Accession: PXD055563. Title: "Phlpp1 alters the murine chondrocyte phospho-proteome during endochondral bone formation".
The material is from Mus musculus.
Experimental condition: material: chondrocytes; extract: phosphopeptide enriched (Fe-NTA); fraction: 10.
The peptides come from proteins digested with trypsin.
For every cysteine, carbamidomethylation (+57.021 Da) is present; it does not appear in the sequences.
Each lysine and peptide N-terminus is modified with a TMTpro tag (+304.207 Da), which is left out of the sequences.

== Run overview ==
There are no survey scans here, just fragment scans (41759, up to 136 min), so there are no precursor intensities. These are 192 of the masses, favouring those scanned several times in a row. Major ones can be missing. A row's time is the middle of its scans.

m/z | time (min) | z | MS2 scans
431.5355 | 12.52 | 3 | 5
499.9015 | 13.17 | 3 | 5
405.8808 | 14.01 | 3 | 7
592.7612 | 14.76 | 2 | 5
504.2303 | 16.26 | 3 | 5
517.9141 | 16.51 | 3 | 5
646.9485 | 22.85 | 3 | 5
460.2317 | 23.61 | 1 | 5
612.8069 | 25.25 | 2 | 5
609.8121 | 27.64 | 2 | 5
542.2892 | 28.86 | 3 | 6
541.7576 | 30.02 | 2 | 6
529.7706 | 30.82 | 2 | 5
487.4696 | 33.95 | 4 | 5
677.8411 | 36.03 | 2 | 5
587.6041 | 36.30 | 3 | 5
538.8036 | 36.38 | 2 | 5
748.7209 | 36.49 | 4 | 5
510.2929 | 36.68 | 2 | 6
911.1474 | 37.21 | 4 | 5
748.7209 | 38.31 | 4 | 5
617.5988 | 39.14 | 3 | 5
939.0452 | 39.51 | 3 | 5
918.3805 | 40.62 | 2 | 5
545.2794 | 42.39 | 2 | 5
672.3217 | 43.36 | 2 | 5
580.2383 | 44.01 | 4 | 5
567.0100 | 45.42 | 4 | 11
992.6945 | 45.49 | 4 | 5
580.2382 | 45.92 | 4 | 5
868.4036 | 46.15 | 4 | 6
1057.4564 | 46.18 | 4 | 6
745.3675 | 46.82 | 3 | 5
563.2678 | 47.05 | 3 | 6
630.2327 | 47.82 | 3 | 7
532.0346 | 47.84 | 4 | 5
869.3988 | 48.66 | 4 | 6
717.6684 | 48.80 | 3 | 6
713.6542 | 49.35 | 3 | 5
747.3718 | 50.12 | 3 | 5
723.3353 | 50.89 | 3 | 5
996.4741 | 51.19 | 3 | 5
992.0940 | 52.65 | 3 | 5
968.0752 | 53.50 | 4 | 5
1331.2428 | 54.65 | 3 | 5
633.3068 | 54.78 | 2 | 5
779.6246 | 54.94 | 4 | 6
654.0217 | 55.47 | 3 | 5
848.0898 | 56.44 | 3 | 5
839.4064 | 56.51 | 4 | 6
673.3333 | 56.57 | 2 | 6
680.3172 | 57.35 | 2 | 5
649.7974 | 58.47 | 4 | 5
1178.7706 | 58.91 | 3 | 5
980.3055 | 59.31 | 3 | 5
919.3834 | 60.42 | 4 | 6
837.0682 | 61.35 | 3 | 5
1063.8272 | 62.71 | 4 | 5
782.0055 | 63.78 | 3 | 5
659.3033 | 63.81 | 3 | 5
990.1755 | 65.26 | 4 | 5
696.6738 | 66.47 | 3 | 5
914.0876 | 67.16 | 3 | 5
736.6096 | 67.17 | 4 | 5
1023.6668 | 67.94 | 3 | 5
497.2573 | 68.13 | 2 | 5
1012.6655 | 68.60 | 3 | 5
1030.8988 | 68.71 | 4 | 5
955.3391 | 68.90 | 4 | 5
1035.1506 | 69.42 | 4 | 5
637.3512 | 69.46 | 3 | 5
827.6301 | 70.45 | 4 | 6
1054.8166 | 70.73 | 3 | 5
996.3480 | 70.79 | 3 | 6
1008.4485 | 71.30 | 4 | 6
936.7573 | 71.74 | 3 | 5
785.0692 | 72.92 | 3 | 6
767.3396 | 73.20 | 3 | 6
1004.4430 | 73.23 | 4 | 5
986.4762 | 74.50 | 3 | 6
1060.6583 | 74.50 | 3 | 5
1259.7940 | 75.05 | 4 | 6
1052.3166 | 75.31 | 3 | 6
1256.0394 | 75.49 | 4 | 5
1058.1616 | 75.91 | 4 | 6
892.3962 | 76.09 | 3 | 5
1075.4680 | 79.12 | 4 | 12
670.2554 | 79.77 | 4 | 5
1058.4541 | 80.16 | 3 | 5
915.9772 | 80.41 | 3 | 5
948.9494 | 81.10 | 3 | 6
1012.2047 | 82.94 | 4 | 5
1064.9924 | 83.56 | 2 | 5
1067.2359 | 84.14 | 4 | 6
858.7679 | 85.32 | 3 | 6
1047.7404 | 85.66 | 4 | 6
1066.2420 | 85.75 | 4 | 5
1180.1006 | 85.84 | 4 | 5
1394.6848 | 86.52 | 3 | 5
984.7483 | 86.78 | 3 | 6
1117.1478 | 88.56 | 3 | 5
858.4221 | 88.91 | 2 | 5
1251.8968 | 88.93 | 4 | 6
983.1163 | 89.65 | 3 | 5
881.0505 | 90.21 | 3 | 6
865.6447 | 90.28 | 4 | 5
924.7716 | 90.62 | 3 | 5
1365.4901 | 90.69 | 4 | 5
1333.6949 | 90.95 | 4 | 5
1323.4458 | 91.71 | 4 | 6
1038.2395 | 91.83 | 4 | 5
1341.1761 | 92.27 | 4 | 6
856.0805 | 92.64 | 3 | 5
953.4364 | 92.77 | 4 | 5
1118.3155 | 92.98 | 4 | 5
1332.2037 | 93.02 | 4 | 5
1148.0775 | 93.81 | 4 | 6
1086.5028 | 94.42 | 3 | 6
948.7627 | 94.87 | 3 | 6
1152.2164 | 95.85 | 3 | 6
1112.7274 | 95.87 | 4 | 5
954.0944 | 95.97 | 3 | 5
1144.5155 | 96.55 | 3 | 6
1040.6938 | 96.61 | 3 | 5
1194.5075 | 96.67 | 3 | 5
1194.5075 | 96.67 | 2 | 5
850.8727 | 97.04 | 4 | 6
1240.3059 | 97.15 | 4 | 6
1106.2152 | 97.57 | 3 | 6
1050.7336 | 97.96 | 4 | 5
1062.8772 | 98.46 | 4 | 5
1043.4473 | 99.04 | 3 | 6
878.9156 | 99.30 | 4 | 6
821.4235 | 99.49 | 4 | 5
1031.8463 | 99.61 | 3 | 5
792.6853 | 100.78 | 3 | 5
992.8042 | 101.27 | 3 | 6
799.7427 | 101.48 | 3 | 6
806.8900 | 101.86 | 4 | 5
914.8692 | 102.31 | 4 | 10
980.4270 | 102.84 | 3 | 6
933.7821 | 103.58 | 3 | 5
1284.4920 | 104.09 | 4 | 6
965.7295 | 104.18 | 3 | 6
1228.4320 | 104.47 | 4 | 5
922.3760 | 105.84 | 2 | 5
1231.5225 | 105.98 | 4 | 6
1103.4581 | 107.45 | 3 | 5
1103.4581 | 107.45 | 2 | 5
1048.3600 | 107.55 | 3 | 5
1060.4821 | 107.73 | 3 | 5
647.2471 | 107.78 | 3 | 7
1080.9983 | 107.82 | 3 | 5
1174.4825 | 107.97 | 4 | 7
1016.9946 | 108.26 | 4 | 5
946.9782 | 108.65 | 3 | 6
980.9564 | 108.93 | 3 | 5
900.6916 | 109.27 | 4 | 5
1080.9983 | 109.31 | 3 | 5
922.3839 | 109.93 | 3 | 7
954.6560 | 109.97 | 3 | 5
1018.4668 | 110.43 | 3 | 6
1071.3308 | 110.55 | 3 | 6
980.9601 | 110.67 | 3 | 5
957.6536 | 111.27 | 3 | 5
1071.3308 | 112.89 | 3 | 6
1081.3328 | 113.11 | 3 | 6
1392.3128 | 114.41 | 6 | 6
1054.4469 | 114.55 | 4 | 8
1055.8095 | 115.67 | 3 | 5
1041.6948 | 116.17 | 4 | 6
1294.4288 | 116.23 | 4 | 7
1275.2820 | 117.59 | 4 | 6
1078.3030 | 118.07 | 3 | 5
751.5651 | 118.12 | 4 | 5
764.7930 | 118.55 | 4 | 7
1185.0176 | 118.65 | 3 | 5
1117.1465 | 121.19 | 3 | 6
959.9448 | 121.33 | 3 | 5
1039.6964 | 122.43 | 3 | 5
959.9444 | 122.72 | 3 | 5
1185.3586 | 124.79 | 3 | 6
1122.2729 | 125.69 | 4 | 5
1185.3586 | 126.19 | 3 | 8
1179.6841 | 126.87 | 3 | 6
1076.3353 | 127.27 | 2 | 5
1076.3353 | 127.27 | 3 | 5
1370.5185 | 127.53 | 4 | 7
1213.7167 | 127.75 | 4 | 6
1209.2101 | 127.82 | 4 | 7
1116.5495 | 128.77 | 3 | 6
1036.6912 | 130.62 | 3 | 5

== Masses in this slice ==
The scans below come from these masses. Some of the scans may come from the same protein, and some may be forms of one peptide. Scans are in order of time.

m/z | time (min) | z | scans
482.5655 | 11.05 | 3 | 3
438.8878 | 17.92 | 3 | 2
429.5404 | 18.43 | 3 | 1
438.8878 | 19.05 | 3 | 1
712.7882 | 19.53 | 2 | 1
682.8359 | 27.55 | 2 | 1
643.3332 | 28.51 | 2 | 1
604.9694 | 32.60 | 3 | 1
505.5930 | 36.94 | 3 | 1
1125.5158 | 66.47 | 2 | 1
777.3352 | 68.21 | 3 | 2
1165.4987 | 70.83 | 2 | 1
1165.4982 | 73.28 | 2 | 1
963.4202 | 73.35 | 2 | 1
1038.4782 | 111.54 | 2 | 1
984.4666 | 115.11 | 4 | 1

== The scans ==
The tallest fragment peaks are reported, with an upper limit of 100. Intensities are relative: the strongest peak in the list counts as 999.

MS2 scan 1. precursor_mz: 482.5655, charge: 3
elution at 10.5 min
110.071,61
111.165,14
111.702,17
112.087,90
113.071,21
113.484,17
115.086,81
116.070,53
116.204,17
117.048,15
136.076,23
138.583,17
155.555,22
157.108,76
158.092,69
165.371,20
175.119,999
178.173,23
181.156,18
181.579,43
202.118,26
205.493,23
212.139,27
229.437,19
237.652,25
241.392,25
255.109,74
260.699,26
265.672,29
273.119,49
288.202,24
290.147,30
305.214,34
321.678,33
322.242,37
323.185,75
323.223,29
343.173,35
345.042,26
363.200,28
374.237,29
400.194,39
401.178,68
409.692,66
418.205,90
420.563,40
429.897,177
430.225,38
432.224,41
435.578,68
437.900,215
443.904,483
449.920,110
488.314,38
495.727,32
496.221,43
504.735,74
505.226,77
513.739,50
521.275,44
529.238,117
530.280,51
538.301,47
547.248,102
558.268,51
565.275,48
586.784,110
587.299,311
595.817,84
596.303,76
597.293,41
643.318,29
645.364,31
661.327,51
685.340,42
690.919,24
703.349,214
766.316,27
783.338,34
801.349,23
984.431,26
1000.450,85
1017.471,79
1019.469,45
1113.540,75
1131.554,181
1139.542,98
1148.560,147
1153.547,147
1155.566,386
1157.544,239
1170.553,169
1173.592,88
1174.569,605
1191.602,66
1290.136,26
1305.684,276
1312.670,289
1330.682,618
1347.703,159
Interpreted peaks:
immonium R-NH3 112.087
y(1)-H2O 157.108
y(1)-NH3 158.092
y(1) 175.119
b(2)-H3PO4++ 265.672
y(2)-NH3 273.119
y(2) 290.147
cleaved tag 305.214
b(3)-H3PO4++ 323.185
y(5)-H2O++ 343.173
y(3)-H2O 400.194
y(3)-NH3 401.178
y(6)++ 409.692
y(3) 418.205
y(4)-H2O 529.238
y(4) 547.248
b(7)-H3PO4++ 587.299
b(3)-H3PO4 645.364
y(5)-H2O 685.340
y(5) 703.349
y(6)-NH3 801.349
b(7)-H3PO4 1173.592
Candidate peptides:
1) S[Phospho]RDREQDR - 99%
Source protein: Luc7-like protein 3 (Luc7l3, Q5SUF2)

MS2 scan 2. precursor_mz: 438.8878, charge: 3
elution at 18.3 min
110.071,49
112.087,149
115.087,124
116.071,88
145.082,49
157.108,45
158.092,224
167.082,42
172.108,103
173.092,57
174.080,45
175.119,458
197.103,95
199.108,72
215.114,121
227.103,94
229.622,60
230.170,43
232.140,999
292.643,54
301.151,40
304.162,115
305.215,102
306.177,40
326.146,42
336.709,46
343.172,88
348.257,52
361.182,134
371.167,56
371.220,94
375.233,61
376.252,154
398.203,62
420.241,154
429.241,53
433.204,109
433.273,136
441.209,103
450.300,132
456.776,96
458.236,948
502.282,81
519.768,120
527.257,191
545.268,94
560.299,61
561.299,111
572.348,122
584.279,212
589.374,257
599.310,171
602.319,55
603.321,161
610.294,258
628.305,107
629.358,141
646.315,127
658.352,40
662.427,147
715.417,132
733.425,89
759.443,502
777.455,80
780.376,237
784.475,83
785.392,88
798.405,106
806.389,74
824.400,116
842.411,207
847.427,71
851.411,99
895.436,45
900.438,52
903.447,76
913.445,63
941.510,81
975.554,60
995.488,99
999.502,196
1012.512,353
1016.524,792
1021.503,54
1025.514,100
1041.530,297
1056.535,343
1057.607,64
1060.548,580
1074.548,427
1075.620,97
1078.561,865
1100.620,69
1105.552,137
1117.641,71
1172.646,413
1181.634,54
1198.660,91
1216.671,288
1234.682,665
Interpreted peaks:
immonium R-NH3 112.087
y(1)-H2O 157.108
y(1)-NH3 158.092
y(1) 175.119
y(2)-NH3 215.114
y(4)++ 229.622
y(2) 232.140
cleaved tag 305.215
b(4)-H3PO4++ 336.709
y(3)-H2O 343.172
a(1) 348.257
y(3) 361.182
b(1) 376.252
b(2) 433.273
y(4)-NH3 441.209
y(4) 458.236
y(5)-H2O 527.257
y(5) 545.268
b(3)-NH3 572.348
b(3) 589.374
y(6)-H3PO4 628.305
b(5)-H3PO4 759.443
Candidate peptides:
1) AGRT[Phospho]SPEGR - 65%
2) AGRTS[Phospho]PEGR - 30%
Localization is not certain.
Source protein: Protein bicaudal D homolog 2 (Bicd2, Q921C5)

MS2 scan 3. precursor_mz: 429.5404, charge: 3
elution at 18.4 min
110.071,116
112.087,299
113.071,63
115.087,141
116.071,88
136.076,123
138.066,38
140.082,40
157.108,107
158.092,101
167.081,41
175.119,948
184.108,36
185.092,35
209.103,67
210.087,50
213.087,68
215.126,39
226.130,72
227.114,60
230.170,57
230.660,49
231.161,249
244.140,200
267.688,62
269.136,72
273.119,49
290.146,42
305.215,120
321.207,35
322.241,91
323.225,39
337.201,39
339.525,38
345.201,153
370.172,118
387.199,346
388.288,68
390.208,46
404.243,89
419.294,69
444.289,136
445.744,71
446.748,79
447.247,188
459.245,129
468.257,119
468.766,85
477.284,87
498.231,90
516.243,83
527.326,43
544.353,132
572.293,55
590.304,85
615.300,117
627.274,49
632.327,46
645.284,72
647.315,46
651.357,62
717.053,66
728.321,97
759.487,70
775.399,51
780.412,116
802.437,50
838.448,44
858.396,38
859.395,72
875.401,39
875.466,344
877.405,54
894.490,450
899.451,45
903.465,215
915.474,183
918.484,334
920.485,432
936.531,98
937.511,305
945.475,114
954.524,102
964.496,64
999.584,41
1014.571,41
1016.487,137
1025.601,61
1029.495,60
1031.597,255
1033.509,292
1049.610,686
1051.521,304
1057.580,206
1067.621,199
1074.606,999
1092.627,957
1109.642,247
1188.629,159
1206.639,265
Interpreted peaks:
immonium R-NH3 112.087
y(1)-H2O 157.108
y(1)-NH3 158.092
y(1) 175.119
b(1)++ 231.161
y(2)-NH3 273.119
y(2) 290.146
cleaved tag 305.215
b(3)-H3PO4++ 337.201
y(3)-NH3 370.172
y(3) 387.199
y(4)-H2O 498.231
y(4) 516.243
b(2)-H3PO4 544.353
y(5)-H2O 627.274
y(5) 645.284
y(6)-H3PO4 728.321
b(4)-H3PO4 802.437
Candidate peptides:
1) RT[Phospho]EEPDR - 99%
Source protein: Luc7-like protein 3 (Luc7l3, Q5SUF2)

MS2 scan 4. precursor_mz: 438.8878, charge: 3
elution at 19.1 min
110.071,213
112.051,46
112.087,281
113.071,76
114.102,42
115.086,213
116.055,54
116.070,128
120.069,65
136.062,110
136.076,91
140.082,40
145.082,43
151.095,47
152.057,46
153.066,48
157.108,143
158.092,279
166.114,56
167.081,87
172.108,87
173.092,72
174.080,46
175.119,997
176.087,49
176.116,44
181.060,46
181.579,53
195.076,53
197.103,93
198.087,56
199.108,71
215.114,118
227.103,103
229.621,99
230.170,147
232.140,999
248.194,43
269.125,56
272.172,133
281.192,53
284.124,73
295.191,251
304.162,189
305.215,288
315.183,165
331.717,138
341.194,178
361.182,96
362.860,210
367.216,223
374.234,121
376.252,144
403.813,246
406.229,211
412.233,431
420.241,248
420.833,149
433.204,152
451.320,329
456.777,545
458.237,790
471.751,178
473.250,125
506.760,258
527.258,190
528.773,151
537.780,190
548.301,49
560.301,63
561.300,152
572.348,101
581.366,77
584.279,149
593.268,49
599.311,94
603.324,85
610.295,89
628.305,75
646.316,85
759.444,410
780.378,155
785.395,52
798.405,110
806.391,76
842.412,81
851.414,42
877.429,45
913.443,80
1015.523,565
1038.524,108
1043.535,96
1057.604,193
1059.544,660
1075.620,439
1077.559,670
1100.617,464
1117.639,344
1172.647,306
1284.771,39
Interpreted peaks:
immonium R-NH3 112.087
y(1)-H2O 157.108
y(1)-NH3 158.092
y(1) 175.119
y(2)-NH3 215.114
y(4)++ 229.621
y(2) 232.140
int. PEG 284.124
b(3)++ 295.191
cleaved tag 305.215
y(3) 361.182
b(1) 376.252
precursor-H3PO4+++ 406.229
y(4) 458.237
y(5)-H3PO4 527.258
b(3)-NH3 572.348
y(6)-H3PO4 628.305
b(5)-H3PO4 759.444
Candidate peptides:
1) AGRTS[Phospho]PEGR - 95%
Source protein: Protein bicaudal D homolog 2 (Bicd2, Q921C5)

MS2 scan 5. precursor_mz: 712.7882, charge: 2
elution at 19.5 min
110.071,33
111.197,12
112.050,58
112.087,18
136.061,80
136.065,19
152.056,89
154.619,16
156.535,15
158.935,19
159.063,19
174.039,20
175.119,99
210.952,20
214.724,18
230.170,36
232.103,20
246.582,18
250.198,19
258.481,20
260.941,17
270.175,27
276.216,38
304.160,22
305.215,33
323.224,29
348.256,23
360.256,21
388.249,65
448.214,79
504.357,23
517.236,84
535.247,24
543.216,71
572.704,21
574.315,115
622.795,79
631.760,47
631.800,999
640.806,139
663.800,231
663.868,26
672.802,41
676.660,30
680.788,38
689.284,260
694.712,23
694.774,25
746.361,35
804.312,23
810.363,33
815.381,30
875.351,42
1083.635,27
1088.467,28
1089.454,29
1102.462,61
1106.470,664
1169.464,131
Interpreted peaks:
immonium R-NH3 112.087
y(1) 175.119
y(2) 304.160
cleaved tag 305.215
y(4) 448.214
y(5)-H3PO4 517.236
b(3)-CH4SO 574.315
precursor-H3PO4++ 663.800
precursor-CH4SO++ 680.788
y(7)-H3PO4 689.284
b(5)-CH4SO 746.361
y(8)-H3PO4 804.312
b(5) 810.363
y(9)-H3PO4 875.351
Candidate peptides:
1) M[Oxidation]ADGDS[Phospho]GSER - 95%
Source protein: Transcriptional regulator protein Pur-beta (Purb, O35295)

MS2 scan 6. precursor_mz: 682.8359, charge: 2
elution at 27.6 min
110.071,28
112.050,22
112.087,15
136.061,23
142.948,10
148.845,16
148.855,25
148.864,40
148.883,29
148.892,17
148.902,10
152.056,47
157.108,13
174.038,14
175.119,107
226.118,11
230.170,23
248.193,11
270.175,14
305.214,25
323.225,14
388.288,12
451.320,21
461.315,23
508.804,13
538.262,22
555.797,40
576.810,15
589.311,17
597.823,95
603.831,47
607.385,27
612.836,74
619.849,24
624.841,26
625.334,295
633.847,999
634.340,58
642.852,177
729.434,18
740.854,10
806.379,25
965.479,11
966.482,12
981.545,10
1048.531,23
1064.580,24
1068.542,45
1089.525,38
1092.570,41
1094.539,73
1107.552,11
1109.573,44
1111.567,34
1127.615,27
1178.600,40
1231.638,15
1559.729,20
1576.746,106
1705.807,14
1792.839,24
Interpreted peaks:
immonium R-NH3 112.087
y(1)-H2O 157.108
y(1) 175.119
cleaved tag 305.214
b(1) 461.315
y(4) 538.262
precursor-H3PO4++ 633.847
b(4)-H3PO4 729.434
y(7)-H3PO4 806.379
b(7)-H3PO4 1092.570
Candidate peptides:
1) RAQS[Phospho]YAER - 90%
Source protein: Phosphoribosyl pyrophosphate synthase-associated protein 1 (Prpsap1, Q9D0M1)

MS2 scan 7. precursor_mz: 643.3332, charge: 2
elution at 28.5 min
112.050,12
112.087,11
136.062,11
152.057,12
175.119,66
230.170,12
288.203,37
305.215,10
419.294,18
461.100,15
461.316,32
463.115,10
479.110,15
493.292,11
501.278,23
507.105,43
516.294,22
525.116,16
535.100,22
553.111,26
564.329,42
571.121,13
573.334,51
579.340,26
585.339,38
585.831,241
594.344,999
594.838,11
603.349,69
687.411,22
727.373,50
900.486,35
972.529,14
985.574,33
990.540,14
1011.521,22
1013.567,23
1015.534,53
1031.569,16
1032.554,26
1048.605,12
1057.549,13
Interpreted peaks:
immonium R-NH3 112.087
y(1) 175.119
y(2) 288.203
cleaved tag 305.215
b(1) 461.316
y(5)-H3PO4 501.278
precursor-H3PO4++ 594.344
b(3) 687.411
y(7)-H3PO4 727.373
b(6)-H3PO4 900.486
b(7)-H3PO4 1013.567
Candidate peptides:
1) RPESGS[Phospho]IR - 55%
2) RPES[Phospho]GSIR - 40%
Localization is not certain.
Source protein: SLIT-ROBO Rho GTPase-activating protein 2 (Srgap2, Q91Z67)

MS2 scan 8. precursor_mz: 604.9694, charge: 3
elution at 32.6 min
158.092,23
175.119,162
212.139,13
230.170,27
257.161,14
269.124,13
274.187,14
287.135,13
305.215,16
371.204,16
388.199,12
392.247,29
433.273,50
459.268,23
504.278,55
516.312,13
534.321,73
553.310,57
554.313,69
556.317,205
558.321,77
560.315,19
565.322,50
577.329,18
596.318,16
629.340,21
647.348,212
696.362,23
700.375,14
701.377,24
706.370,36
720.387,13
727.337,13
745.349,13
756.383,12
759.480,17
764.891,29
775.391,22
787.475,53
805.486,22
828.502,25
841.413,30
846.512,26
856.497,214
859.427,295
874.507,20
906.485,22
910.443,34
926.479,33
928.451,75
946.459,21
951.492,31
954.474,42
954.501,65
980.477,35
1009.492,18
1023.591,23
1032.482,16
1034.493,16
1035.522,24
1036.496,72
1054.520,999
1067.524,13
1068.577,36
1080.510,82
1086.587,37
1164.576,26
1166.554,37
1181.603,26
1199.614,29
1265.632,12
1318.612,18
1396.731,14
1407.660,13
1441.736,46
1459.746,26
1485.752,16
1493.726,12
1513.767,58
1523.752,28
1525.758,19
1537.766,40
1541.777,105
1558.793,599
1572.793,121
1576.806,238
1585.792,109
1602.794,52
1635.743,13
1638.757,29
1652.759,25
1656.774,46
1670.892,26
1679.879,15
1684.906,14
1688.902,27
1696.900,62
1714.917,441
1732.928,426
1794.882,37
Interpreted peaks:
y(1)-NH3 158.092
y(1) 175.119
y(2)-NH3 257.161
int. TAN-H2O 269.124
y(2) 274.187
int. TAN 287.135
cleaved tag 305.215
y(3)-NH3 371.204
b(1) 433.273
y(4) 459.268
b(2)-H2O 516.312
b(2) 534.321
y(5) 560.315
y(6)-H2O 629.340
y(6) 647.348
y(7)-NH3 745.349
a(4) 759.480
b(4) 787.475
y(8)-H2O 841.413
b(5)-H3PO4 856.497
y(8) 859.427
a(5) 926.479
y(9)-H3PO4 928.451
b(5) 954.474
b(6)-NH3 1034.493
b(7)-H3PO4 1068.577
b(7) 1166.554
y(11)-H3PO4 1181.603
b(10)-H2O 1407.660
b(11)-H3PO4 1441.736
Candidate peptides:
1) QTPRS[Phospho]PDSTANVR - 98%
Source protein: SLIT-ROBO Rho GTPase-activating protein 2 (Srgap2, Q91Z67)
Likely also present: GTNESLER (2+, m/z 605.32): y(4) 504.278, b(3) 577.329, b(4) 706.370, b(6) 906.485, b(7) 1035.522

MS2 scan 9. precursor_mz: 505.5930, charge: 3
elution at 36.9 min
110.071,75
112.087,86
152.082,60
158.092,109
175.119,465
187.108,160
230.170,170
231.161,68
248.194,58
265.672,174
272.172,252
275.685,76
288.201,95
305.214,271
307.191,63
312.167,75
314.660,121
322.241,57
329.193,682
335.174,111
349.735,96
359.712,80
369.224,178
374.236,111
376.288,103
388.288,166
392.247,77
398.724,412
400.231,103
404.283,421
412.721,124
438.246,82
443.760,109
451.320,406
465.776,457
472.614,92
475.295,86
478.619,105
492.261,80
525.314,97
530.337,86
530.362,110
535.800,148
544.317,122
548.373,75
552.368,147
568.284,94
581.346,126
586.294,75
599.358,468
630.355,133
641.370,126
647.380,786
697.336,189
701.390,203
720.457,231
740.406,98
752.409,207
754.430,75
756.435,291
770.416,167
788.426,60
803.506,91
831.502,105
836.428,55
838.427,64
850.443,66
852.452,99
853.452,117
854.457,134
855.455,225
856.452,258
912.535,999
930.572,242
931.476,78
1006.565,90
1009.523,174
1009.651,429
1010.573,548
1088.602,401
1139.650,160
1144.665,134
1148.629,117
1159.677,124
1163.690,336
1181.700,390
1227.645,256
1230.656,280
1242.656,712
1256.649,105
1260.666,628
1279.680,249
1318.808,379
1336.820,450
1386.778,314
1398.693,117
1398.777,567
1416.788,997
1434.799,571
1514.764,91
Interpreted peaks:
immonium R-NH3 112.087
y(1)-NH3 158.092
y(1) 175.119
b(1)++ 231.161
cleaved tag 305.214
y(3)-NH3 312.167
y(3) 329.193
b(4)++ 359.712
y(6)-H3PO4 586.294
b(3)-NH3 630.355
b(3) 647.380
b(4)-NH3 701.390
y(8)-H3PO4 770.416
a(5) 803.506
b(5) 831.502
b(8)-H3PO4 1088.602
precursor 1514.764
Candidate peptides:
1) RADALTSS[Phospho]PGR - 80%
2) RADALTS[Phospho]SPGR - 10%
3) RADALT[Phospho]SSPGR - 5%
Localization is not certain.
Source protein: DNA replication licensing factor MCM2 (Mcm2, P97310)

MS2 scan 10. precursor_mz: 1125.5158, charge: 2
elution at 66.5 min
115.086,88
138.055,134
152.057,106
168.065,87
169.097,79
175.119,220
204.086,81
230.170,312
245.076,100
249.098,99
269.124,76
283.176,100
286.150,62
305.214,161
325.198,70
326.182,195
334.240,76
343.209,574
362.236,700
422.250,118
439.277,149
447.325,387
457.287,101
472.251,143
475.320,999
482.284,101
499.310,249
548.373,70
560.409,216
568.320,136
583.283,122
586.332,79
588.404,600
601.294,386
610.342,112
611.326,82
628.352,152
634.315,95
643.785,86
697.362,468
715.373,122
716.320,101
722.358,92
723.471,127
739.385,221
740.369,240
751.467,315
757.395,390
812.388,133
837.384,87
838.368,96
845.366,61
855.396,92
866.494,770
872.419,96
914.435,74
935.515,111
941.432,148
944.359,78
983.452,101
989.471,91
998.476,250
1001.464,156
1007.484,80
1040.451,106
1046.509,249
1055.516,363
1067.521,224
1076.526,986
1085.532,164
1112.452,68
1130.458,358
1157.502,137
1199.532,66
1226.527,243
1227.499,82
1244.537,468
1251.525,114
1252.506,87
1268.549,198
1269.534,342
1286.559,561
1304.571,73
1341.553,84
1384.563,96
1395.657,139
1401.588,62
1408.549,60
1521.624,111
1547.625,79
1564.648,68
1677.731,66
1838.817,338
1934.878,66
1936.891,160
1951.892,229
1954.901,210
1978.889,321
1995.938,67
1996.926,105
Interpreted peaks:
int. PA 169.097
y(1) 175.119
int. ED 245.076
int. ER 286.150
cleaved tag 305.214
y(3)-H2O 325.198
y(3)-NH3 326.182
a(1) 334.240
y(3) 343.209
b(1) 362.236
a(2) 447.325
b(2) 475.320
y(4)-NH3 482.284
y(4) 499.310
a(3) 560.409
b(3) 588.404
y(5)-H2O 610.342
y(5)-NH3 611.326
y(5) 628.352
y(11)-H3PO4++ 643.785
a(4) 723.471
y(6)-H2O 739.385
y(6)-NH3 740.369
b(4) 751.467
y(6) 757.395
y(7)-NH3 855.396
b(5) 866.494
y(7) 872.419
b(6)-H2O 935.515
y(8)-H2O 983.452
b(15)-H3PO4++ 989.471
y(8) 1001.464
precursor-H3PO4++ 1076.526
y(10)-H3PO4 1199.532
y(11)-H3PO4 1286.559
b(10)-H3PO4 1395.657
y(12)-H3PO4 1401.588
y(13)-H3PO4 1564.648
y(14)-H3PO4 1677.731
Candidate peptides:
1) GLLYDSS[Phospho]EEDEERPAR - 65%
2) GLLYDS[Phospho]SEEDEERPAR - 35%
Localization is not certain.
Source protein: DNA replication licensing factor MCM2 (Mcm2, P97310)

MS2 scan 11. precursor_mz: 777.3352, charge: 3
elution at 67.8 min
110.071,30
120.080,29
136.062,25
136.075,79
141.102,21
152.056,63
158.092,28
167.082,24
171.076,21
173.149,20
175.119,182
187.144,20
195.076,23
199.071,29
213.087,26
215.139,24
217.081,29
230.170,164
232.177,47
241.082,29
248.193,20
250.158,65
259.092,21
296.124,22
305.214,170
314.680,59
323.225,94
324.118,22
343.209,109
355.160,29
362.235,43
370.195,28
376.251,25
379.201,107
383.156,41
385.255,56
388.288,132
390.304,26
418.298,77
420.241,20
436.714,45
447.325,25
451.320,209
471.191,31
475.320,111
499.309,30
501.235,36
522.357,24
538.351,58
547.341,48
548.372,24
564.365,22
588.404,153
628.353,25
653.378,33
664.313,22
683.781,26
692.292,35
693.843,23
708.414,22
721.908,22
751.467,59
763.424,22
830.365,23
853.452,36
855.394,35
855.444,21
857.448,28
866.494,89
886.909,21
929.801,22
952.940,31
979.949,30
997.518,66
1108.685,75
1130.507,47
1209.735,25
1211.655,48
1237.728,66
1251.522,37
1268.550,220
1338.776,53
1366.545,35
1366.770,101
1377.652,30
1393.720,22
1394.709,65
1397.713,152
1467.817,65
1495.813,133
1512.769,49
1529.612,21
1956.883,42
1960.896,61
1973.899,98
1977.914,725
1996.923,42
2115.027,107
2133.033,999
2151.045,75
Interpreted peaks:
immonium Y 136.075
y(1)-NH3 158.092
y(1) 175.119
y(4)++ 250.158
cleaved tag 305.214
y(5)++ 314.680
y(3) 343.209
b(1) 362.235
y(6)-H2O++ 370.195
y(6)++ 379.201
y(7)++ 436.714
a(2) 447.325
b(2) 475.320
y(4) 499.309
y(8)++ 501.235
b(3) 588.404
y(5) 628.353
b(4) 751.467
y(7)-NH3 855.394
b(5) 866.494
y(9) 1130.507
Candidate peptides:
1) GLLYDS[Phospho]S[Phospho]EEDEERPAR - 99%
Source protein: DNA replication licensing factor MCM2 (Mcm2, P97310)

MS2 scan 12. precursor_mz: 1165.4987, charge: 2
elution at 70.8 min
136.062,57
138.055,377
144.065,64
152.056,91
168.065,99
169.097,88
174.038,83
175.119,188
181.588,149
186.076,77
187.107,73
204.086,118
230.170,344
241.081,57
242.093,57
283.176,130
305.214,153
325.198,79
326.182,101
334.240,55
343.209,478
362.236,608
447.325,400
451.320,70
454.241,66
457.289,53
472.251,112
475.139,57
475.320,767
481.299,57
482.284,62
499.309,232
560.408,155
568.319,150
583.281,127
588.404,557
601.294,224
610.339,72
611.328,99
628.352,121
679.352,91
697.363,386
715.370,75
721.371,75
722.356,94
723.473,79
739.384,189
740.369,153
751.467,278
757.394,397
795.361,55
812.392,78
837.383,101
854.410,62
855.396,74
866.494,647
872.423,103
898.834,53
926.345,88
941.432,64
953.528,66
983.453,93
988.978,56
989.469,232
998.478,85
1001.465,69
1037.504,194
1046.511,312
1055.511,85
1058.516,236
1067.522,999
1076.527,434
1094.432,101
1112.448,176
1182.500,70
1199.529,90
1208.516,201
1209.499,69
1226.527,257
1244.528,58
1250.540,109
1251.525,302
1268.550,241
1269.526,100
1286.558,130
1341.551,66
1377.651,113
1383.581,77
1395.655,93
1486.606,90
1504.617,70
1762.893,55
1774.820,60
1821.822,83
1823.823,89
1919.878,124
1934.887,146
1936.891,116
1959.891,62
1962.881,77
Same neutral mass as scan 11, at another charge, but 3 min later. Recurring here: that scan's b(2), b(3), b(4), b(5), y(1), y(3), y(4) and y(5).
Interpreted peaks:
y(1) 175.119
cleaved tag 305.214
y(3)-H2O 325.198
y(3)-NH3 326.182
a(1) 334.240
y(3) 343.209
b(1) 362.236
a(2) 447.325
int. ERPA 454.241
b(2) 475.320
y(4)-H2O 481.299
y(4)-NH3 482.284
y(4) 499.309
a(3) 560.408
b(3) 588.404
y(5)-H2O 610.339
y(5)-NH3 611.328
y(5) 628.352
a(4) 723.473
y(6)-H2O 739.384
y(6)-NH3 740.369
b(4) 751.467
y(6) 757.394
y(7)-H2O 854.410
y(7)-NH3 855.396
b(5) 866.494
y(7) 872.423
y(8)-H2O 983.453
y(8) 1001.465
y(10)-H3PO4 1199.529
Candidate peptides:
1) GLLYDS[Phospho]S[Phospho]EEDEERPAR - 99%
Source protein: DNA replication licensing factor MCM2 (Mcm2, P97310)

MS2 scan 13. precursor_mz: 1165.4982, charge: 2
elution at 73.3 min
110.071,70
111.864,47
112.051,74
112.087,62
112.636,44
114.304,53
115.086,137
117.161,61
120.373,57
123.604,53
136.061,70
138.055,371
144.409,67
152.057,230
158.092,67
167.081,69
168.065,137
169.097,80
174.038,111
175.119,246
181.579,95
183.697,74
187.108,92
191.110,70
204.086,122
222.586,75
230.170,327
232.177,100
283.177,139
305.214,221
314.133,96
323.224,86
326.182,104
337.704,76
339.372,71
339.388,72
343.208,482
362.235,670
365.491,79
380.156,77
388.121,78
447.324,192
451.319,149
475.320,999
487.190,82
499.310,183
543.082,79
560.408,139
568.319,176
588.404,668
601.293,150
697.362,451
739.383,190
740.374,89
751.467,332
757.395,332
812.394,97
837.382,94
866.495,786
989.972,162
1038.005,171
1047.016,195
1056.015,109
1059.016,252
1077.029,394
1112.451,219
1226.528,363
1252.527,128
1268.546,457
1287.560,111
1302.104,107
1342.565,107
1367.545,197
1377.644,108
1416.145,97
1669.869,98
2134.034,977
The same precursor as scan 12, but 2 min later. Shared peaks include scan 12's b(2), b(3), b(4), b(5), y(1), y(3), y(4) and y(6).
Interpreted peaks:
immonium R-NH3 112.087
y(1)-NH3 158.092
y(1) 175.119
cleaved tag 305.214
y(3)-NH3 326.182
y(3) 343.208
b(1) 362.235
a(2) 447.324
b(2) 475.320
y(4) 499.310
a(3) 560.408
b(3) 588.404
y(6)-H2O 739.383
y(6)-NH3 740.374
b(4) 751.467
y(6) 757.395
b(5) 866.495
Candidate peptides:
1) GLLYDS[Phospho]S[Phospho]EEDEERPAR - 99%
Source protein: DNA replication licensing factor MCM2 (Mcm2, P97310)

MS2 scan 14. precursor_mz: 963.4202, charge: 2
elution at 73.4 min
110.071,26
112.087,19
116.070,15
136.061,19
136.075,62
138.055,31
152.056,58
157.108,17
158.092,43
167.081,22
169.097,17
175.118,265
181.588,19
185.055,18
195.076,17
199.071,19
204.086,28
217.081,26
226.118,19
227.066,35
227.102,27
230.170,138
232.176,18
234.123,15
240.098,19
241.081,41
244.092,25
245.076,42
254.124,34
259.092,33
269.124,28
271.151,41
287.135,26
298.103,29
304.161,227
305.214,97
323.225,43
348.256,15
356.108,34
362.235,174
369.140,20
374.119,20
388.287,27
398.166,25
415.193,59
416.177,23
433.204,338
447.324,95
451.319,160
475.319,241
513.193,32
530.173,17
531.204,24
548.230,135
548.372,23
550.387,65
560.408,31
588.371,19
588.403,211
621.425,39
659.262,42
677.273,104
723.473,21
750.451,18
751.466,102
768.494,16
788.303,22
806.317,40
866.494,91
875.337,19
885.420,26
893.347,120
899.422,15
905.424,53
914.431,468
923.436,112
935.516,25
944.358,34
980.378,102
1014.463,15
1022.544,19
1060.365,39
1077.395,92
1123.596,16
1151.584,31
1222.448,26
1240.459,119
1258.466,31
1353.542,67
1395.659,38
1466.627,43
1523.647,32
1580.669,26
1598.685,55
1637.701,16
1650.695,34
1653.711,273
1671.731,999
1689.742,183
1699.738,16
Relative to scan 13, this peptide measures about 404.16 Da lighter. Recurring here: that scan's b(1), b(2), b(3), b(4), b(5) and y(1).
Interpreted peaks:
immonium R-NH3 112.087
immonium Y 136.075
y(1)-H2O 157.108
y(1)-NH3 158.092
y(1) 175.118
int. SE-H2O 199.071
int. SE 217.081
int. ED-H2O 227.066
int. EE-H2O 241.081
int. ED 245.076
int. EE 259.092
y(2)-NH3 287.135
y(2) 304.161
cleaved tag 305.214
int. EED-H2O 356.108
b(1) 362.235
int. EED 374.119
y(3)-H2O 415.193
y(3)-NH3 416.177
y(3) 433.204
a(2) 447.324
b(2) 475.319
y(4)-NH3 531.204
y(4) 548.230
a(3) 560.408
b(3) 588.403
y(5)-H2O 659.262
y(5) 677.273
a(4) 723.473
b(4) 751.466
y(6)-H2O 788.303
y(6) 806.317
b(5) 866.494
y(7)-H2O 875.337
y(7) 893.347
precursor-H3PO4++ 914.431
b(6)-H3PO4 935.516
b(7)-H3PO4 1022.544
y(9)-H3PO4 1077.395
b(8)-H3PO4 1151.584
y(10)-H3PO4 1240.459
y(11)-H3PO4 1353.542
b(10)-H3PO4 1395.659
y(12)-H3PO4 1466.627
Candidate peptides:
1) GLLYDS[Phospho]SEEDEER - 95%
2) GLLYDSS[Phospho]EEDEER - 5%
Localization is not certain.
Source protein: DNA replication licensing factor MCM2 (Mcm2, P97310)

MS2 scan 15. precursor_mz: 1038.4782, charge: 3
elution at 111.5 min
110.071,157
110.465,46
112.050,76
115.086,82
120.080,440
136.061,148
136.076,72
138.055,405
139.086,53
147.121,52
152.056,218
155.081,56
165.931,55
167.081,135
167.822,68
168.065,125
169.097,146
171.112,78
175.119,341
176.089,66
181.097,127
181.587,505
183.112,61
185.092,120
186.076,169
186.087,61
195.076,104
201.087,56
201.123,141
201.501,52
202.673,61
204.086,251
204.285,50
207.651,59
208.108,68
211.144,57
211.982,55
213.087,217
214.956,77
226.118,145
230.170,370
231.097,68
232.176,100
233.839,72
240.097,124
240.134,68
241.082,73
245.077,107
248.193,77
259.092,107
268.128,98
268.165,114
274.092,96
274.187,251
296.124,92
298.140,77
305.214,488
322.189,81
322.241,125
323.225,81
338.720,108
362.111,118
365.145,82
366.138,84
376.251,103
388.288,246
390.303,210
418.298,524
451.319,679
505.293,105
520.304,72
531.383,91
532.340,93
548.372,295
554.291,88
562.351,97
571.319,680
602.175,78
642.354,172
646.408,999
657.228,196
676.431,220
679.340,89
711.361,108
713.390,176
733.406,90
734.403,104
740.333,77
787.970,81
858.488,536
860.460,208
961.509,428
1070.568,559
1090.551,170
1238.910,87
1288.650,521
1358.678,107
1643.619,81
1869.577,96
Interpreted peaks:
immonium F 120.080
y(1) 175.119
int. AAP 240.134
y(2) 274.187
int. PAE 298.140
cleaved tag 305.214
int. PPS[Phospho] 362.111
a(1) 390.303
b(1) 418.298
b(2) 531.383
y(5)-NH3 554.291
y(5) 571.319
y(6) 642.354
b(3) 646.408
y(13)-H3PO4++ 679.340
y(7) 713.390
b(5) 858.488
y(8) 860.460
y(9) 961.509
b(7) 1070.568
y(10) 1090.551
y(12) 1288.650
Candidate peptides:
1) ILDPDPDPPS[Phospho]PES[Phospho]PTETFAAPAEVR isolated at M+1 - 99%
Source protein: Spindlin interactor and repressor of chromatin-binding protein (Spindoc, Q05AH6)

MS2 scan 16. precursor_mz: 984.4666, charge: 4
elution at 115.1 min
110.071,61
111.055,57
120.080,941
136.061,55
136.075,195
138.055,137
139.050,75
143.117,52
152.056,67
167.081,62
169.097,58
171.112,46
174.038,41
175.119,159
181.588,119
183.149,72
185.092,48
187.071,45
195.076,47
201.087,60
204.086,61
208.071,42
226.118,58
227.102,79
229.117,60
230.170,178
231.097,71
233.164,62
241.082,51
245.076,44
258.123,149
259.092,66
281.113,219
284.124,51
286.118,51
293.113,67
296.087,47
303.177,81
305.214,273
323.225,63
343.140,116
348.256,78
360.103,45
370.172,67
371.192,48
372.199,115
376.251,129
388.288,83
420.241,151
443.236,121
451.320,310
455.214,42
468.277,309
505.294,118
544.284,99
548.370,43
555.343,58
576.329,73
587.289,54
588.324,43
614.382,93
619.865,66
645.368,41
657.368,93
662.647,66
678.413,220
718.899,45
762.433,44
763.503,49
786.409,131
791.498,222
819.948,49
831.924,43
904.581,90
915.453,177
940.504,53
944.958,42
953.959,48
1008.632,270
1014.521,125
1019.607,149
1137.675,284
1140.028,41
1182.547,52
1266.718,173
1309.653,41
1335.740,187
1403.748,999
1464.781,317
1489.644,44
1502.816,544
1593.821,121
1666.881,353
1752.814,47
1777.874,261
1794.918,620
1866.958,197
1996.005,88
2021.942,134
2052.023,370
Interpreted peaks:
immonium Y 136.075
y(1) 175.119
y(2) 303.177
cleaved tag 305.214
int. DDE 360.103
int. AEGL 371.192
y(3)-H3PO4 372.199
b(1) 420.241
y(4)-H3PO4 443.236
int. PELD 455.214
y(5)-H3PO4 544.284
b(7)++ 588.324
y(6)-H3PO4 657.368
y(7)-H3PO4 786.409
y(8)-H3PO4 915.453
y(9)-H3PO4 1014.521
b(9) 1403.748
b(10) 1502.816
b(12) 1794.918
b(15) 2052.023
Candidate peptides:
1) DYRPIPELDVYEAEGLALDDEDVEELTAS[Phospho]QR - 98%
Source protein: DNA replication licensing factor MCM2 (Mcm2, P97310)

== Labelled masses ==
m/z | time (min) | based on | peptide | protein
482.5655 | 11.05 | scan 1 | S[Phospho]RDREQDR | Luc7l3
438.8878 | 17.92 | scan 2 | AGRT[Phospho]SPEGR (site uncertain) | Bicd2
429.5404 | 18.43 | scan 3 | RT[Phospho]EEPDR | Luc7l3
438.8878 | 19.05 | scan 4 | AGRTS[Phospho]PEGR | Bicd2
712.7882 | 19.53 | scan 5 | M[Oxidation]ADGDS[Phospho]GSER | Purb
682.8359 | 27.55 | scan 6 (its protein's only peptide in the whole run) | RAQS[Phospho]YAER | Prpsap1 (rests on one peptide)
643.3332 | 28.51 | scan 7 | RPESGS[Phospho]IR (site uncertain) | Srgap2
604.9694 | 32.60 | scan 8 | QTPRS[Phospho]PDSTANVR | Srgap2
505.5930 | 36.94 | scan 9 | RADALTSS[Phospho]PGR (site uncertain) | Mcm2
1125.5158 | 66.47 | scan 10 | GLLYDSS[Phospho]EEDEERPAR (site uncertain) | Mcm2
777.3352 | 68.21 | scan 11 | GLLYDS[Phospho]S[Phospho]EEDEERPAR | Mcm2
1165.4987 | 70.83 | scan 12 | GLLYDS[Phospho]S[Phospho]EEDEERPAR | Mcm2
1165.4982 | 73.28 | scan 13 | GLLYDS[Phospho]S[Phospho]EEDEERPAR | Mcm2
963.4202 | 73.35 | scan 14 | GLLYDS[Phospho]SEEDEER (site uncertain) | Mcm2
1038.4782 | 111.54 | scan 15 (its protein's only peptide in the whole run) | ILDPDPDPPS[Phospho]PES[Phospho]PTETFAAPAEVR isolated at M+1 | Spindoc (rests on one peptide)
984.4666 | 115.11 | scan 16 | DYRPIPELDVYEAEGLALDDEDVEELTAS[Phospho]QR | Mcm2

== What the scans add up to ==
- Scans 1 and 3: 2 peptides of Luc7-like protein 3 (Luc7l3, Q5SUF2). These scans cover residues 237-243 and 367-374 of its 432 residues.
- Scans 7 and 8: 2 peptides of SLIT-ROBO Rho GTPase-activating protein 2 (Srgap2, Q91Z67). These scans cover residues 202-214 and 840-847 of its 1071 residues.
- Scans 9, 10, 11, 12, 13, 14 and 16: 4 peptides of DNA replication licensing factor MCM2 (Mcm2, P97310). These scans cover residues 34-44, 80-110 and 134-149 of its 904 residues.